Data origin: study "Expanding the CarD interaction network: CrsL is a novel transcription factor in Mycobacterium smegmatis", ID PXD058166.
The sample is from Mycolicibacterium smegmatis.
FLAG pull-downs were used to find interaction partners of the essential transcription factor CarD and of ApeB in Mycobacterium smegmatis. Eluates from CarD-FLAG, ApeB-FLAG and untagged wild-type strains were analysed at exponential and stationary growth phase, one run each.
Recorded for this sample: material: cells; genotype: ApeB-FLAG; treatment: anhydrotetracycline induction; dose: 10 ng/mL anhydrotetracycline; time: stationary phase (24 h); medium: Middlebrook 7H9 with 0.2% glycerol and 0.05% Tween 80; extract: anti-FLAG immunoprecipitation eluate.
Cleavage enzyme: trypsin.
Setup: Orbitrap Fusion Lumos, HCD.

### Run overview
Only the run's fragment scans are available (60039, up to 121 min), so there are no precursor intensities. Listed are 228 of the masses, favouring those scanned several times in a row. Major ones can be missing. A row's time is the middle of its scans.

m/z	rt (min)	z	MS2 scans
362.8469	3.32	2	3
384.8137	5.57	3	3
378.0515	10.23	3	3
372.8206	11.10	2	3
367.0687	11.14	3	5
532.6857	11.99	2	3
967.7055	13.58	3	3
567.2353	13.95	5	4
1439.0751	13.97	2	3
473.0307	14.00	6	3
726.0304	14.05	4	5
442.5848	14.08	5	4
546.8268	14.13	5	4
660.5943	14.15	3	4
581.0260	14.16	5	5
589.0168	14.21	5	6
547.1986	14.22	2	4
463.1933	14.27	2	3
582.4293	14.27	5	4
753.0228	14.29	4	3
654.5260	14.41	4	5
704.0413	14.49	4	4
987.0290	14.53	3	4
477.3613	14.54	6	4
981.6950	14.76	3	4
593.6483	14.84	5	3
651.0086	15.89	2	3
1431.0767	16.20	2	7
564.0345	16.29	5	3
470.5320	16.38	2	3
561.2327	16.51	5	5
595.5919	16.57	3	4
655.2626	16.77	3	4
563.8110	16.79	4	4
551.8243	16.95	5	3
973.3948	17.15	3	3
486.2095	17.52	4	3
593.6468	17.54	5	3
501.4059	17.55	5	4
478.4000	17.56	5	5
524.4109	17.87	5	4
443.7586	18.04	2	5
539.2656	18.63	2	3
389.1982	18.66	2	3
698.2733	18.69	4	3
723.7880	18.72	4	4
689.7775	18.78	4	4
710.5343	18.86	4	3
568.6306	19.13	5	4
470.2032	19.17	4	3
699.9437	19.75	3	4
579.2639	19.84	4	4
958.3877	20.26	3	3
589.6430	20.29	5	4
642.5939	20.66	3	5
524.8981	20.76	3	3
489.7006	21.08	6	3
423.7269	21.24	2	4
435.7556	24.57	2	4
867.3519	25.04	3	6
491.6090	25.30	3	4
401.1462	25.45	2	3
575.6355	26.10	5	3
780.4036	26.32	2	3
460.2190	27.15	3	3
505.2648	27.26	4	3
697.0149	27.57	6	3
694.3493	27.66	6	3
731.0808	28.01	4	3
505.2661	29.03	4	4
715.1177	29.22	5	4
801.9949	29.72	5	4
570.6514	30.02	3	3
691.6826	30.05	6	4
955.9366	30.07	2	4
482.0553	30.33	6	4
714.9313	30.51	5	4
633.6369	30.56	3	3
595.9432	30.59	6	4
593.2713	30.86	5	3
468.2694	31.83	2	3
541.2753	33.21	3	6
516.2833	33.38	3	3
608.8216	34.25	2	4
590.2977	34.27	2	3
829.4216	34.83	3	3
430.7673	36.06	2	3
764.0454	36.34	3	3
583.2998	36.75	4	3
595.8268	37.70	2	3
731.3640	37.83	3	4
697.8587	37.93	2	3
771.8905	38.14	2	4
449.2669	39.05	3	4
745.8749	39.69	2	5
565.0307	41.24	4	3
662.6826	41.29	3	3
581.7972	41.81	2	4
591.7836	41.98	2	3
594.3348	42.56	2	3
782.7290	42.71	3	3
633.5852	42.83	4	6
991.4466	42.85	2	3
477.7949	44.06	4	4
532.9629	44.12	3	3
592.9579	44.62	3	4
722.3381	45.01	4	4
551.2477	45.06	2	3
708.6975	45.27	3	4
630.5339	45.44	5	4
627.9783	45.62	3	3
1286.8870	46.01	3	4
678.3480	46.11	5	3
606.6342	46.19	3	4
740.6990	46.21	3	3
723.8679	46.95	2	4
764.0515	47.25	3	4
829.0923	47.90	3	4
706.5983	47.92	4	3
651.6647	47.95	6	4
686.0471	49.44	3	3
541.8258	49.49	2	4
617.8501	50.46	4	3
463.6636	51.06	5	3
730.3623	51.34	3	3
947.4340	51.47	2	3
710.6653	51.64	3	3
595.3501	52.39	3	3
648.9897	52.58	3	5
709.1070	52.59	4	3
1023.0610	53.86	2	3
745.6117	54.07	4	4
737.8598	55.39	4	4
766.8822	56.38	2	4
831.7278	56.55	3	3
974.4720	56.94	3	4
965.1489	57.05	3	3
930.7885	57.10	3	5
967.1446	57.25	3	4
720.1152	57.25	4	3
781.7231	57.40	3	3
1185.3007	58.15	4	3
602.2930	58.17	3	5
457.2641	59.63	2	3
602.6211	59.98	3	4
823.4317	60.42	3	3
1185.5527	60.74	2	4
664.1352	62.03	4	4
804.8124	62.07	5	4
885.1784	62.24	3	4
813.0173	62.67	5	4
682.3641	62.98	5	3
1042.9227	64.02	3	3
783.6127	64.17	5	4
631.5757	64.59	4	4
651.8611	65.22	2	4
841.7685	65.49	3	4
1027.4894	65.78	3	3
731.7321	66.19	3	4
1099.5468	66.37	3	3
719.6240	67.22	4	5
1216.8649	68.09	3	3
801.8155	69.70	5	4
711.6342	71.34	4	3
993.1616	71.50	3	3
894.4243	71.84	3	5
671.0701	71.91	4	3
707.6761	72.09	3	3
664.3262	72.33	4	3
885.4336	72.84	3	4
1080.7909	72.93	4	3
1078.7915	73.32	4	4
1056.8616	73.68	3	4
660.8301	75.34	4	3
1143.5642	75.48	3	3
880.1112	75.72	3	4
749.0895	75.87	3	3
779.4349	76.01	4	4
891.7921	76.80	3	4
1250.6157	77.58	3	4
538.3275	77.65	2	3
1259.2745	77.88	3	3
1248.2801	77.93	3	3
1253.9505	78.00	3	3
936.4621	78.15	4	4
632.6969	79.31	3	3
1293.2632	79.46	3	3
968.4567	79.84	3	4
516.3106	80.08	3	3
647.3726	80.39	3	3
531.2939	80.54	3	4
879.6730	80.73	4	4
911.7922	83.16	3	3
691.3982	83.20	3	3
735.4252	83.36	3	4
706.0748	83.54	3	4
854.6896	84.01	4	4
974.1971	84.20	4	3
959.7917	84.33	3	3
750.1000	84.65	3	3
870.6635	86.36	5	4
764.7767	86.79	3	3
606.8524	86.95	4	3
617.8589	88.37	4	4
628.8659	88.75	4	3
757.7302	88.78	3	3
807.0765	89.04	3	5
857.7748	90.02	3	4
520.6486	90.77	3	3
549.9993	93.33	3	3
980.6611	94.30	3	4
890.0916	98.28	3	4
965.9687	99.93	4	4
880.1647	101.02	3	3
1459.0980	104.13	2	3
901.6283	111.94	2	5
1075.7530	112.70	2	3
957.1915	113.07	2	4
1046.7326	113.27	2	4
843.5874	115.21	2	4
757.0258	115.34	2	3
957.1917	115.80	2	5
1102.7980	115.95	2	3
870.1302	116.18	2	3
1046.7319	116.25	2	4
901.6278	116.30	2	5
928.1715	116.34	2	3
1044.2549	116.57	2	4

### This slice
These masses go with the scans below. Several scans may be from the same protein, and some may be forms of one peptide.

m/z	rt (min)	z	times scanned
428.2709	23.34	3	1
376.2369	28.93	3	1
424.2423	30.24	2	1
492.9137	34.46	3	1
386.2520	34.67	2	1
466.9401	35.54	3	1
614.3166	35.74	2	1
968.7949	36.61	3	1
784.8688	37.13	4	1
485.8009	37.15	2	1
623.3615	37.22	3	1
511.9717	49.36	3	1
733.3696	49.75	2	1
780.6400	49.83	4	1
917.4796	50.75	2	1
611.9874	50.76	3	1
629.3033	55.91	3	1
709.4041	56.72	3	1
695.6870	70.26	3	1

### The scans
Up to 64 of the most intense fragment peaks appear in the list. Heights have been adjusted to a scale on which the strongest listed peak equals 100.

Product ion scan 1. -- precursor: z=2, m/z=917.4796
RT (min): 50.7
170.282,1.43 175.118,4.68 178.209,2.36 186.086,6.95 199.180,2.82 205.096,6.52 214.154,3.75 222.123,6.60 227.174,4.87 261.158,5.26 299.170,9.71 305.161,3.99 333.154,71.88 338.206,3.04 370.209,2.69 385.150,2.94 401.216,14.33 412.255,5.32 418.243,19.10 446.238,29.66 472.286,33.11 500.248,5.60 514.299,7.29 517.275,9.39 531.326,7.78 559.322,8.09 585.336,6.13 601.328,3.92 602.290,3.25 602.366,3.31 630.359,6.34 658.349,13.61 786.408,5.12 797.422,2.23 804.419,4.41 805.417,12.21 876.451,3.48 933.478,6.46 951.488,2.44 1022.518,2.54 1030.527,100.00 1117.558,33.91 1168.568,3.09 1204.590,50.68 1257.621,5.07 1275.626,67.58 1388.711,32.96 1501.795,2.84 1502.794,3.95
Assignments:
175.118 y1
186.086 internal-GQ
199.180 internal-II-CO
205.096 b2
227.174 internal-II
299.170 internal-GQI
305.161 a3
333.154 b3
412.255 internal-GQII
418.243 a4
446.238 b4
472.286 y4
531.326 a5
559.322 b5
601.328 y5
602.366 a6
630.359 b6
658.349 y6
786.408 b8-H2O
804.419 b8
805.417 y7
876.451 y8
933.478 y9
1030.527 y10
1117.558 y11
1204.590 y12
1257.621 y13-H2O
1275.626 y13
1388.711 y14
1501.795 y15
1502.794 y15 13C
Sequences that fit:
- FGQIIASSPGAFGEPLSR [firm, 99%]

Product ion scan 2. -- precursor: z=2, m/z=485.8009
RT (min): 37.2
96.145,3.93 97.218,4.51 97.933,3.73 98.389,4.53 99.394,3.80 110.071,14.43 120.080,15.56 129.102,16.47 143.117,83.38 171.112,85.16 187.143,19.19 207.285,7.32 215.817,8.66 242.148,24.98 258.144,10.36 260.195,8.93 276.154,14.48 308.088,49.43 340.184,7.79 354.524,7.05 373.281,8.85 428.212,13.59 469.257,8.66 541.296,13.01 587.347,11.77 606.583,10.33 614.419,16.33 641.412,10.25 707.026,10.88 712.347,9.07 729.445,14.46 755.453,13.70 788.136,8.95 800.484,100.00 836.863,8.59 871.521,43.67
Assignments:
129.102 y1-H2O
143.117 a2
171.112 b2
242.148 b3
260.195 y2
373.281 y3
428.212 internal-ADLQ
614.419 y5
729.445 y6
800.484 y7
871.521 y8
Sequences that fit:
- VAADLQILK [firm, 99%]

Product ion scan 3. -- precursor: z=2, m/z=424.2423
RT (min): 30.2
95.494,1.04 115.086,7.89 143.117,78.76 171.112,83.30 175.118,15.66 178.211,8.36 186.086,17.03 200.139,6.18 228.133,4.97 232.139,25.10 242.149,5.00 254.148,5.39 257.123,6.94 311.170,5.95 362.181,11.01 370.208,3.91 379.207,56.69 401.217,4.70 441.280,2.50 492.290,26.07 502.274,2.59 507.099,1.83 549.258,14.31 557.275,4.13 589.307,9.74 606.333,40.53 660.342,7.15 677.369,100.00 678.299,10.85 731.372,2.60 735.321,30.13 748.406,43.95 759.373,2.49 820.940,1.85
Assignments:
143.117 a2
171.112 b2
175.118 y1
186.086 internal-AN
200.139 internal-NI-CO
228.133 internal-NI
232.139 y2
242.149 b3
257.123 internal-AAN
362.181 y3-NH3
370.208 internal-AANI
379.207 y3
492.290 y4
589.307 y5-NH3
606.333 y5
660.342 y6-NH3
677.369 y6
731.372 y7-NH3
748.406 y7
Sequences that fit:
- VAANIFGR [firm, 99%]

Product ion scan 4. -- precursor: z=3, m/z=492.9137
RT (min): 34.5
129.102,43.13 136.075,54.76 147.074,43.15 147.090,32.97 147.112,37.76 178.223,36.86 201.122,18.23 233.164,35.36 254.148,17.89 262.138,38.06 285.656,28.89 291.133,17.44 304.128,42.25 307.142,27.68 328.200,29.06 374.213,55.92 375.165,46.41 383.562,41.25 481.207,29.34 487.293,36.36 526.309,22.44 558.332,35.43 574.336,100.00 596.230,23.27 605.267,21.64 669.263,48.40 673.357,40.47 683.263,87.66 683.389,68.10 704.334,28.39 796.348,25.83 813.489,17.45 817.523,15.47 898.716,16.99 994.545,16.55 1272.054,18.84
Assignments: none
Sequences that fit: unidentified
Part of the spectrum fits: C[+57.0215]LKAPILSDSSC[+57.0215]K/3 at m/z 493.58, with y1 147.112, y2 307.142, y4 481.207, y5 596.230, y6 683.263, b6 683.389, y7 796.348

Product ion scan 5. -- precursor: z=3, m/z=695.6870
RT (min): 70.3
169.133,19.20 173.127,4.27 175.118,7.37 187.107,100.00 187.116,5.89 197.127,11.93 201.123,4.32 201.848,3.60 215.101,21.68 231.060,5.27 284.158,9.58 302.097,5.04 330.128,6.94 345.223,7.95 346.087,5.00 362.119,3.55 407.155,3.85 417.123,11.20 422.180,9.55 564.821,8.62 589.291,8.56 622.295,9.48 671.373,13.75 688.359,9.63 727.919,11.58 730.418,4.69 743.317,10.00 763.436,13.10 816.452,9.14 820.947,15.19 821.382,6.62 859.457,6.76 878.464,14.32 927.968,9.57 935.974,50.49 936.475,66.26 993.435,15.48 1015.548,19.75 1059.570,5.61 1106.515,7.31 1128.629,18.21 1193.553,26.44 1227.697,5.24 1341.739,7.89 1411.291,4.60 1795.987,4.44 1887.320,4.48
Assignments:
175.118 y1
187.107 a2
215.101 b2
231.060 internal-DD
302.097 internal-DDA
330.128 b3
345.223 y3
346.087 internal-DDD
417.123 internal-DDDA
564.821 y10(2+)
589.291 y5
671.373 y12(2+)
688.359 y6
727.919 y13(2+)
763.436 y14(2+)
816.452 y7
820.947 y15(2+)
878.464 y16(2+)
935.974 y17(2+)
936.475 y17(2+) 13C
1015.548 y9
1128.629 y10
1227.697 y11
1341.739 y12
Sequences that fit:
- DVDDDALNVLAQKVEDAVR [firm, 99%]

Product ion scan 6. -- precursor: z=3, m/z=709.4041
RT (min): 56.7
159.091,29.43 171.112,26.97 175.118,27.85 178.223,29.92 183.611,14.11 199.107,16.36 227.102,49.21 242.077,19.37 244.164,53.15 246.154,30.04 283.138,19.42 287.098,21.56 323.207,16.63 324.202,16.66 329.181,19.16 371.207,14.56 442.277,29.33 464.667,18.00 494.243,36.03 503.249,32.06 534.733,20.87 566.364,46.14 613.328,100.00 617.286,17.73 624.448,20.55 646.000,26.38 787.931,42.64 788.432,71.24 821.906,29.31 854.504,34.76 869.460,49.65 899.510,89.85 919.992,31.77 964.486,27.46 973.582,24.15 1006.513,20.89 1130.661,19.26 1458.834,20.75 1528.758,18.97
Assignments:
171.112 b2
175.118 y1
329.181 b4
442.277 y4
899.510 y17(2+)
919.992 b19(2+)
1458.834 y14
Sequences that fit:
- GLGTPEIPSHEVGLAILGPLR [good, 90%]

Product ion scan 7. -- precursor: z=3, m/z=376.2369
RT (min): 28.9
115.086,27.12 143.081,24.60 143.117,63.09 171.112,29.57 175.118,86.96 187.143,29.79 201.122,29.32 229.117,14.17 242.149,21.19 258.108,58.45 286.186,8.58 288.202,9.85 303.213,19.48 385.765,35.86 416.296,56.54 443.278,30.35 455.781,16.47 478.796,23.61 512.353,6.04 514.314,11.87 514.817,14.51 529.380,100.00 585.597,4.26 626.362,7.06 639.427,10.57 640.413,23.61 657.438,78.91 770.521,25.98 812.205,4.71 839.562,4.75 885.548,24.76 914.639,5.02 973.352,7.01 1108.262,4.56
Against scan 2, this peptide measures about 156.10 Da heavier. Recurring here: that scan's b2 and b3. Moved by the same mass: scan 2's y2 to 416.296 (y3 here), y3 to 529.380 (y4 here), y5 to 770.521 (y6 here), y6 to 885.548 (y7 here).
Assignments:
115.086 internal-AA-CO
143.081 internal-AA
143.117 a2
171.112 b2
175.118 y1
201.122 internal-DL-CO
229.117 internal-DL
242.149 b3
258.108 internal-AAD
286.186 y2-NH3
303.213 y2
385.765 y6(2+)
416.296 y3
443.278 y7(2+)
478.796 y8(2+)
512.353 y4-NH3
514.314 y9(2+)
514.817 y9(2+) 13C
529.380 y4
640.413 y5-NH3
657.438 y5
770.521 y6
885.548 y7
Sequences that fit:
- VAADLQILKR [firm, 99%]

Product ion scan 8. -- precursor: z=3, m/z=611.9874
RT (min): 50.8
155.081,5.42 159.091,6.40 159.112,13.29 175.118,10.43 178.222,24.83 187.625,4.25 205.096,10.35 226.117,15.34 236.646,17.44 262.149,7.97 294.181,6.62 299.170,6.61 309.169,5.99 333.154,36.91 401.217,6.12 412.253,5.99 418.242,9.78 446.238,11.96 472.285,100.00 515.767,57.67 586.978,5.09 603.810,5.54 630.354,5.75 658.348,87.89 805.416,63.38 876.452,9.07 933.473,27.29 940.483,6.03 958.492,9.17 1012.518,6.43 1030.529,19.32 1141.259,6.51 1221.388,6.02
The same neutral mass as scan 1, in a different charge state and at about the same time. Recurring here: scan 1's b6, y1, y4, y6, y7, y8, y9 and y10.
Assignments:
155.081 internal-PG
175.118 y1
205.096 b2
226.117 internal-PGA
236.646 y4(2+)
262.149 y2
299.170 internal-GQI
333.154 b3
412.253 internal-GQII
418.242 a4
446.238 b4
472.285 y4
515.767 y10(2+)
630.354 b6
658.348 y6
805.416 y7
876.452 y8
933.473 y9
940.483 b10-H2O
958.492 b10
1030.529 y10
Sequences that fit:
- FGQIIASSPGAFGEPLSR [firm, 99%]

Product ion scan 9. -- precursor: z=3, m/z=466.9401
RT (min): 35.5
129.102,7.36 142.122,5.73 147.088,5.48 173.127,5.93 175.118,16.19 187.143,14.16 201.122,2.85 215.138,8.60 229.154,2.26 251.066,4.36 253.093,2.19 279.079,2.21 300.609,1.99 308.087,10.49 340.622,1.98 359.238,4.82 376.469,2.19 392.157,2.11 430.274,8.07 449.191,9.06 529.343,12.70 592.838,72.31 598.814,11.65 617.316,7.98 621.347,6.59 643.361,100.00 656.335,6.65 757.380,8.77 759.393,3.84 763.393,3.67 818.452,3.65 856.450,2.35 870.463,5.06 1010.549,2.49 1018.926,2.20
Assignments:
175.118 y1
187.143 a2
215.138 b2
359.238 y3
430.274 y4
529.343 y5
592.838 y11(2+)
643.361 y12(2+)
759.393 y7
870.463 b8
Sequences that fit:
- ITGVRIDDVAAIR [firm, 99%]

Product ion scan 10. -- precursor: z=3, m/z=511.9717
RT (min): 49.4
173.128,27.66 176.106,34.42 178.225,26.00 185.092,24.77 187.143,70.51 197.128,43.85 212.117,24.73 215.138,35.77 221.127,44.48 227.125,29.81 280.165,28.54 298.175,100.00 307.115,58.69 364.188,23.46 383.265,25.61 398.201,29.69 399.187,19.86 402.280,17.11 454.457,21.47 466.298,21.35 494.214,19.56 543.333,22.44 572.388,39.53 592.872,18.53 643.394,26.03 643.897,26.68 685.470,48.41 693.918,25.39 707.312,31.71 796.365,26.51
Assignments:
221.127 a2
383.265 internal-VLAV
402.280 y3
543.333 y10(2+)
572.388 y5
592.872 y11(2+)
643.394 y12(2+)
643.897 y12(2+) 13C
685.470 y6
693.918 y13(2+)
Sequences that fit:
- FTTVETAVLAVVKR [firm, 99%]

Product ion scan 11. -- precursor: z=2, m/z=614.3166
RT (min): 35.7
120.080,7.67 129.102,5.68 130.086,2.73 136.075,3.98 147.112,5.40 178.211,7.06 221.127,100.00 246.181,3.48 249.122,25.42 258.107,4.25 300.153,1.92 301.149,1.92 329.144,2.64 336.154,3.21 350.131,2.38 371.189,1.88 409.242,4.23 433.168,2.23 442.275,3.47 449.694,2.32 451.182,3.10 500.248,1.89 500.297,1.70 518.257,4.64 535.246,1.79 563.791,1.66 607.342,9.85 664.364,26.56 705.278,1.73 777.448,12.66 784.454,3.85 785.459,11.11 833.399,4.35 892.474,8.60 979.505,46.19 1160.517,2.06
Assignments:
120.080 immonium F
129.102 y1-H2O
130.086 y1-NH3
136.075 immonium Y
147.112 y1
221.127 a2
246.181 y2
249.122 b2
336.154 b3
350.131 internal-FSD
409.242 y3
433.168 b4-H2O
451.182 b4
563.791 y10(2+)
607.342 y5
664.364 y6
777.448 y7
892.474 y8
979.505 y9
Sequences that fit:
- TFSDLGPTYVK [firm, 99%]

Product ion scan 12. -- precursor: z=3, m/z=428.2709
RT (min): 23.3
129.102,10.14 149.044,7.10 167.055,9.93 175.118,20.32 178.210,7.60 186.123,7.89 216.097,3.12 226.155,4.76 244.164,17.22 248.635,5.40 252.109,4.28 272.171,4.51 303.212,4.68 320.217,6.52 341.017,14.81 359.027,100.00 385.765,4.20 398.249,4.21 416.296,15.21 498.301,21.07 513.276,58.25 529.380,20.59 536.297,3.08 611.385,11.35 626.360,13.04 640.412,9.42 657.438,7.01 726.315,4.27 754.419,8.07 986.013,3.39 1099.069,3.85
Compared with scan 7, this peptide measures about 156.10 Da heavier. Recurring here: scan 7's y1, y2, y3, y4, y5 and y6(2+). Moved by the same mass: scan 7's b3 to 398.249 (b4 here).
Assignments:
175.118 y1
303.212 y2
385.765 y6(2+)
398.249 b4
416.296 y3
513.276 b5
529.380 y4
626.360 b6
640.412 y5-NH3
657.438 y5
754.419 b7
Sequences that fit:
- RVAADLQILKR [firm, 99%]

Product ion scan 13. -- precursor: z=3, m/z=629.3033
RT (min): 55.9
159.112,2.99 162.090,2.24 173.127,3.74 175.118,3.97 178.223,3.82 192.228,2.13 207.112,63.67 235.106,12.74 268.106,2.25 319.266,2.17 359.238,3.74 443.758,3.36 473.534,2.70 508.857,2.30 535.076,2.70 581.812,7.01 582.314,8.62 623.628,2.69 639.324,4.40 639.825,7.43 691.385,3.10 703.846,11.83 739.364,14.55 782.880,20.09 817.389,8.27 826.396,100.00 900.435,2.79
Assignments:
175.118 y1
207.112 a2
235.106 b2
359.238 y3
443.758 y7(2+)
581.812 y9(2+)
582.314 y9(2+) 13C
623.628 prec-NH3(3+)
639.324 y10(2+)
703.846 y11(2+)
739.364 y12(2+)
782.880 y13(2+)
817.389 y14-H2O(2+)
826.396 y14(2+)
Sequences that fit:
- SFSSAEDFEREIEALR [firm, 99%]

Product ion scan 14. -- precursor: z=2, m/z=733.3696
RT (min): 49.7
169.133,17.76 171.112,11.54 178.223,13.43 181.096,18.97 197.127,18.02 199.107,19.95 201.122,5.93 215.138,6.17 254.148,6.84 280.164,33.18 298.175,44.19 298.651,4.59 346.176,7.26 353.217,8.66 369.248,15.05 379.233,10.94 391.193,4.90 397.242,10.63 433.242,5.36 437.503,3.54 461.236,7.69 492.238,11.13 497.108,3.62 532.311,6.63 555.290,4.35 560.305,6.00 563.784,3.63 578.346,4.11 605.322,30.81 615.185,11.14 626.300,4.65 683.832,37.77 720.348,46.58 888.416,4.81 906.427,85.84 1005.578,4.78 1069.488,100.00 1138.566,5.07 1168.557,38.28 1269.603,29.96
Assignments:
169.133 a2
171.112 internal-PT-CO
181.096 internal-PT-H2O
197.127 b2
199.107 internal-PT
201.122 internal-TV
215.138 internal-LT
280.164 b3-H2O
298.175 b3
369.248 a4
379.233 b4-H2O
391.193 y3
397.242 b4
461.236 internal-PTVY
492.238 y4
532.311 a5
560.305 b5
605.322 y5
626.300 y10-H2O(2+)
683.832 y11(2+)
720.348 y6
888.416 y7-H2O
906.427 y7
1069.488 y8
1168.557 y9
1269.603 y10
Sequences that fit:
- VPTVYWDLTSER [firm, 99%]

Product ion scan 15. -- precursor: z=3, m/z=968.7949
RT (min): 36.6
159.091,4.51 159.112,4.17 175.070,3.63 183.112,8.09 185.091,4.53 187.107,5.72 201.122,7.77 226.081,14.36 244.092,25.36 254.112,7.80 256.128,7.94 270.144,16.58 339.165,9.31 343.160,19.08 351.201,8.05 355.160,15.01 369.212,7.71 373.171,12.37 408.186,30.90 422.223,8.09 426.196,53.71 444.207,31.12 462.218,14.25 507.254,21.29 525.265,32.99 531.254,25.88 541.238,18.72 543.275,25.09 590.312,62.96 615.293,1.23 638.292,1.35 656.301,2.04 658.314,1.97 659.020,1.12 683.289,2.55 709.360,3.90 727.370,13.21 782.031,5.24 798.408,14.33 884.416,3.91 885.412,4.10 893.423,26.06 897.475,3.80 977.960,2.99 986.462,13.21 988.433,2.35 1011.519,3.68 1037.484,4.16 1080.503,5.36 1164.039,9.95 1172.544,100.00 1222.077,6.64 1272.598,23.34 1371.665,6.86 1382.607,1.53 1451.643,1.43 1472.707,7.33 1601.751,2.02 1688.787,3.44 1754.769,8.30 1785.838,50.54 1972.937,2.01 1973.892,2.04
Assignments:
159.091 immonium W
256.128 internal-APS
270.144 b3-CH4SO
893.423 y8
977.960 b17(2+)
1080.503 y19(2+)
1164.039 y21-NH3(2+)
1172.544 y21(2+)
Sequences that fit:
- M[+15.9949]SVRAPSWLRC[+57.0215]GDDPPIGMVNSVMGR [tentative, 55%]
- none of these [tentative, 45%]

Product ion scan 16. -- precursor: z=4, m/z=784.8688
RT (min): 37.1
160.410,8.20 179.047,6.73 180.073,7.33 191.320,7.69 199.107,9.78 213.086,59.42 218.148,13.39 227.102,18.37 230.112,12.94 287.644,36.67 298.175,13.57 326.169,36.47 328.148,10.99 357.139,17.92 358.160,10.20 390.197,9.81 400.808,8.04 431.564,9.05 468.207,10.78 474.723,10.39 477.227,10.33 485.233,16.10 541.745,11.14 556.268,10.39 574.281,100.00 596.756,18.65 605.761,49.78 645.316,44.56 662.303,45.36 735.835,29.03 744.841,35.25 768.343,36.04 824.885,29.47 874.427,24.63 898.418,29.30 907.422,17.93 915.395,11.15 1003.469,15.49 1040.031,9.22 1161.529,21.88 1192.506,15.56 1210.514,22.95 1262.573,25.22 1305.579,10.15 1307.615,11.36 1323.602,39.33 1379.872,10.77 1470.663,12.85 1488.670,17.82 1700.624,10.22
Assignments:
199.107 internal-PE-CO
213.086 internal-PD
218.148 y2
227.102 internal-PE
230.112 y5-H2O(2+)
287.644 y6(2+)
326.169 internal-IPD
328.148 internal-PET
357.139 internal-PSGD
358.160 internal-EID
390.197 y4
474.723 b8-H2O(2+)
477.227 y5
485.233 internal-PSGDK
556.268 y6-H2O
574.281 y6
596.756 b10-H2O(2+)
605.761 b10(2+)
645.316 y7
662.303 b11(2+)
735.835 y15-H2O(2+)
744.841 y15(2+)
768.343 b13(2+)
824.885 b14(2+)
874.427 y9
898.418 y18-H2O(2+)
907.422 y18(2+)
1003.469 y10
1161.529 y12
1192.506 b10-H2O
1210.514 b10
1262.573 y13
1305.579 b11-H2O
1323.602 b11
1470.663 y15-H2O
1488.670 y15
Sequences that fit:
- EHKEIDDVDEIPDIPETGTETQAPSGDKA [good, 90%]

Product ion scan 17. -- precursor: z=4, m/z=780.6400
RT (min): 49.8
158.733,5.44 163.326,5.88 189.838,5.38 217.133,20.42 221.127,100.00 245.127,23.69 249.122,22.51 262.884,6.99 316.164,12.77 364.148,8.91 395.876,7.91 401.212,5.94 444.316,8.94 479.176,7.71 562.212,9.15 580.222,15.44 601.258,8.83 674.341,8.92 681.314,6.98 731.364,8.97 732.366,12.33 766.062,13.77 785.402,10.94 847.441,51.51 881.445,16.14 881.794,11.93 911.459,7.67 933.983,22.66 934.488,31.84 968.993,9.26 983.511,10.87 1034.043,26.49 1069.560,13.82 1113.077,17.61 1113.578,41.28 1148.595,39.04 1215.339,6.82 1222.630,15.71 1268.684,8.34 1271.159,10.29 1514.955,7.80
Assignments:
217.133 internal-PF-CO
221.127 a2
245.127 internal-PF
249.122 b2
316.164 internal-PFA
364.148 b3
444.316 y4
479.176 b4
562.212 b5-H2O
580.222 b5
766.062 y22(3+)
847.441 y24(3+)
933.983 y17(2+)
934.488 y17(2+) 13C
983.511 y9
1034.043 y19(2+)
1069.560 y20(2+)
1113.077 y21(2+)
1113.578 y21(2+) 13C
1148.595 y22(2+)
1268.684 y12
Sequences that fit:
- TFDDTPFASASIAQVHYATLHSGEEVVVK [good, 90%]

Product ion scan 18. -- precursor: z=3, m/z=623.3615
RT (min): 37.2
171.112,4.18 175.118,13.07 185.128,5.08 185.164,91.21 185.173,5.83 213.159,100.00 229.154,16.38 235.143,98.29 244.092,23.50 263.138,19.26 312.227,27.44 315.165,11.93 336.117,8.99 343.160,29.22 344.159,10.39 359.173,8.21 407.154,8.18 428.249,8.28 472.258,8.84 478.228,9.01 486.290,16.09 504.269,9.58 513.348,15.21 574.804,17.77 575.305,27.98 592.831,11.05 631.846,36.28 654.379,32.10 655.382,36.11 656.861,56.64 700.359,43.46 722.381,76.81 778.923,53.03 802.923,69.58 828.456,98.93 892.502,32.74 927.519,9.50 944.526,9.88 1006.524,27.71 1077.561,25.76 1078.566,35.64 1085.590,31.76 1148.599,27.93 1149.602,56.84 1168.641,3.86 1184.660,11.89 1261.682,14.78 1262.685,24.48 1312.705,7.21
Assignments:
171.112 internal-AV
185.164 a2
213.159 b2
312.227 b3
359.173 internal-MGAV
592.831 y12(2+)
656.861 y14(2+)
700.359 y7
722.381 y15(2+)
778.923 y16(2+)
828.456 y8
927.519 y9
1085.590 y11
1184.660 y12
1312.705 y14
Sequences that fit:
- IVVLMGAVGTVKPEGQAAK [firm, 99%]
Probable second peptide in the scan: VYGDAVIAADGAYSPIKR/3 at m/z 622.66, with y1 175.118, b2 263.138, y4 513.348, y9 1006.524, y10 1077.561, y11 1148.599, y12 1261.682

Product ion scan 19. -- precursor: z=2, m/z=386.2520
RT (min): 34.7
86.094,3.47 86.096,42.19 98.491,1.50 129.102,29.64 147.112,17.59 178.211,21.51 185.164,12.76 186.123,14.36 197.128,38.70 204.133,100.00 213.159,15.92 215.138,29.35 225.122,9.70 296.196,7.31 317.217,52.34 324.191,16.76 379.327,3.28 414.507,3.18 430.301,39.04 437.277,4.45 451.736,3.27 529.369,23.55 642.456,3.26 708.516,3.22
Assignments:
86.096 immonium L/I
129.102 y1-H2O
147.112 y1
185.164 internal-LV-CO
186.123 y2-H2O
204.133 y2
213.159 internal-LV
215.138 a2
225.122 b2-H2O
317.217 y3
324.191 b3-H2O
430.301 y4
437.277 b4-H2O
529.369 y5
642.456 y6
Sequences that fit:
- ELVLIGK [firm, 99%]

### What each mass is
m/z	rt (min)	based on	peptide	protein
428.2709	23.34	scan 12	RVAADLQILKR	Bbc-1 (I7FFZ0)
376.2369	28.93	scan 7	VAADLQILKR	Bbc-1 (I7FFZ0)
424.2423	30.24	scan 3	VAANIFGR	Bbc-1 (I7FFZ0)
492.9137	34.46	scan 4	unassigned	-
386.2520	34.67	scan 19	ELVLIGK	Bbc-1 (I7FFZ0)
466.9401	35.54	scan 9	ITGVRIDDVAAIR	Bbc-1 (I7FFZ0)
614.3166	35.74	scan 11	TFSDLGPTYVK	Bbc-1 (I7FFZ0)
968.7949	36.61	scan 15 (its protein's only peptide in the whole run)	M[+15.9949]SVRAPSWLRC[+57.0215]GDDPPIGMVNSVMGR (uncertain)	Peptidase M15B and M15C, D,D-carboxypeptidase VanY/endolysin (I7FZ14), if the peptide is right (rests on one peptide)
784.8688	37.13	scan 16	EHKEIDDVDEIPDIPETGTETQAPSGDKA	Bbc-1 (I7FFZ0)
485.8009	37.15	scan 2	VAADLQILK	Bbc-1 (I7FFZ0)
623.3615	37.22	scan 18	IVVLMGAVGTVKPEGQAAK	Bbc-1 (I7FFZ0)
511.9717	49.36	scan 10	FTTVETAVLAVVKR	nrdR
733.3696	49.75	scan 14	VPTVYWDLTSER	Bbc-1 (I7FFZ0)
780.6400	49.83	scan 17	TFDDTPFASASIAQVHYATLHSGEEVVVK	Bbc-1 (I7FFZ0)
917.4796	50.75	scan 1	FGQIIASSPGAFGEPLSR	Bbc-1 (I7FFZ0)
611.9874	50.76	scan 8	FGQIIASSPGAFGEPLSR	Bbc-1 (I7FFZ0)
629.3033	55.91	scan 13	SFSSAEDFEREIEALR	nrdR
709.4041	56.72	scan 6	GLGTPEIPSHEVGLAILGPLR	nrdR
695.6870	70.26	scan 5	DVDDDALNVLAQKVEDAVR	nrdR

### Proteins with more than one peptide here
- Scans 1, 2, 3, 7, 8, 9, 11, 12, 14, 16, 17, 18 and 19: 12 peptides of Bbc-1 (MSMEI_1315, I7FFZ0). These scans cover residues 42-49, 63-91, 126-154, 163-173, 231-242, 249-261, 343-361, 401-407 and 445-473 of its 473 residues.
- Scans 5, 6, 10 and 13: 4 peptides of Transcriptional repressor NrdR (nrdR, A0QVY8). These scans cover residues 38-51, 75-114 and 130-145 of its 150 residues.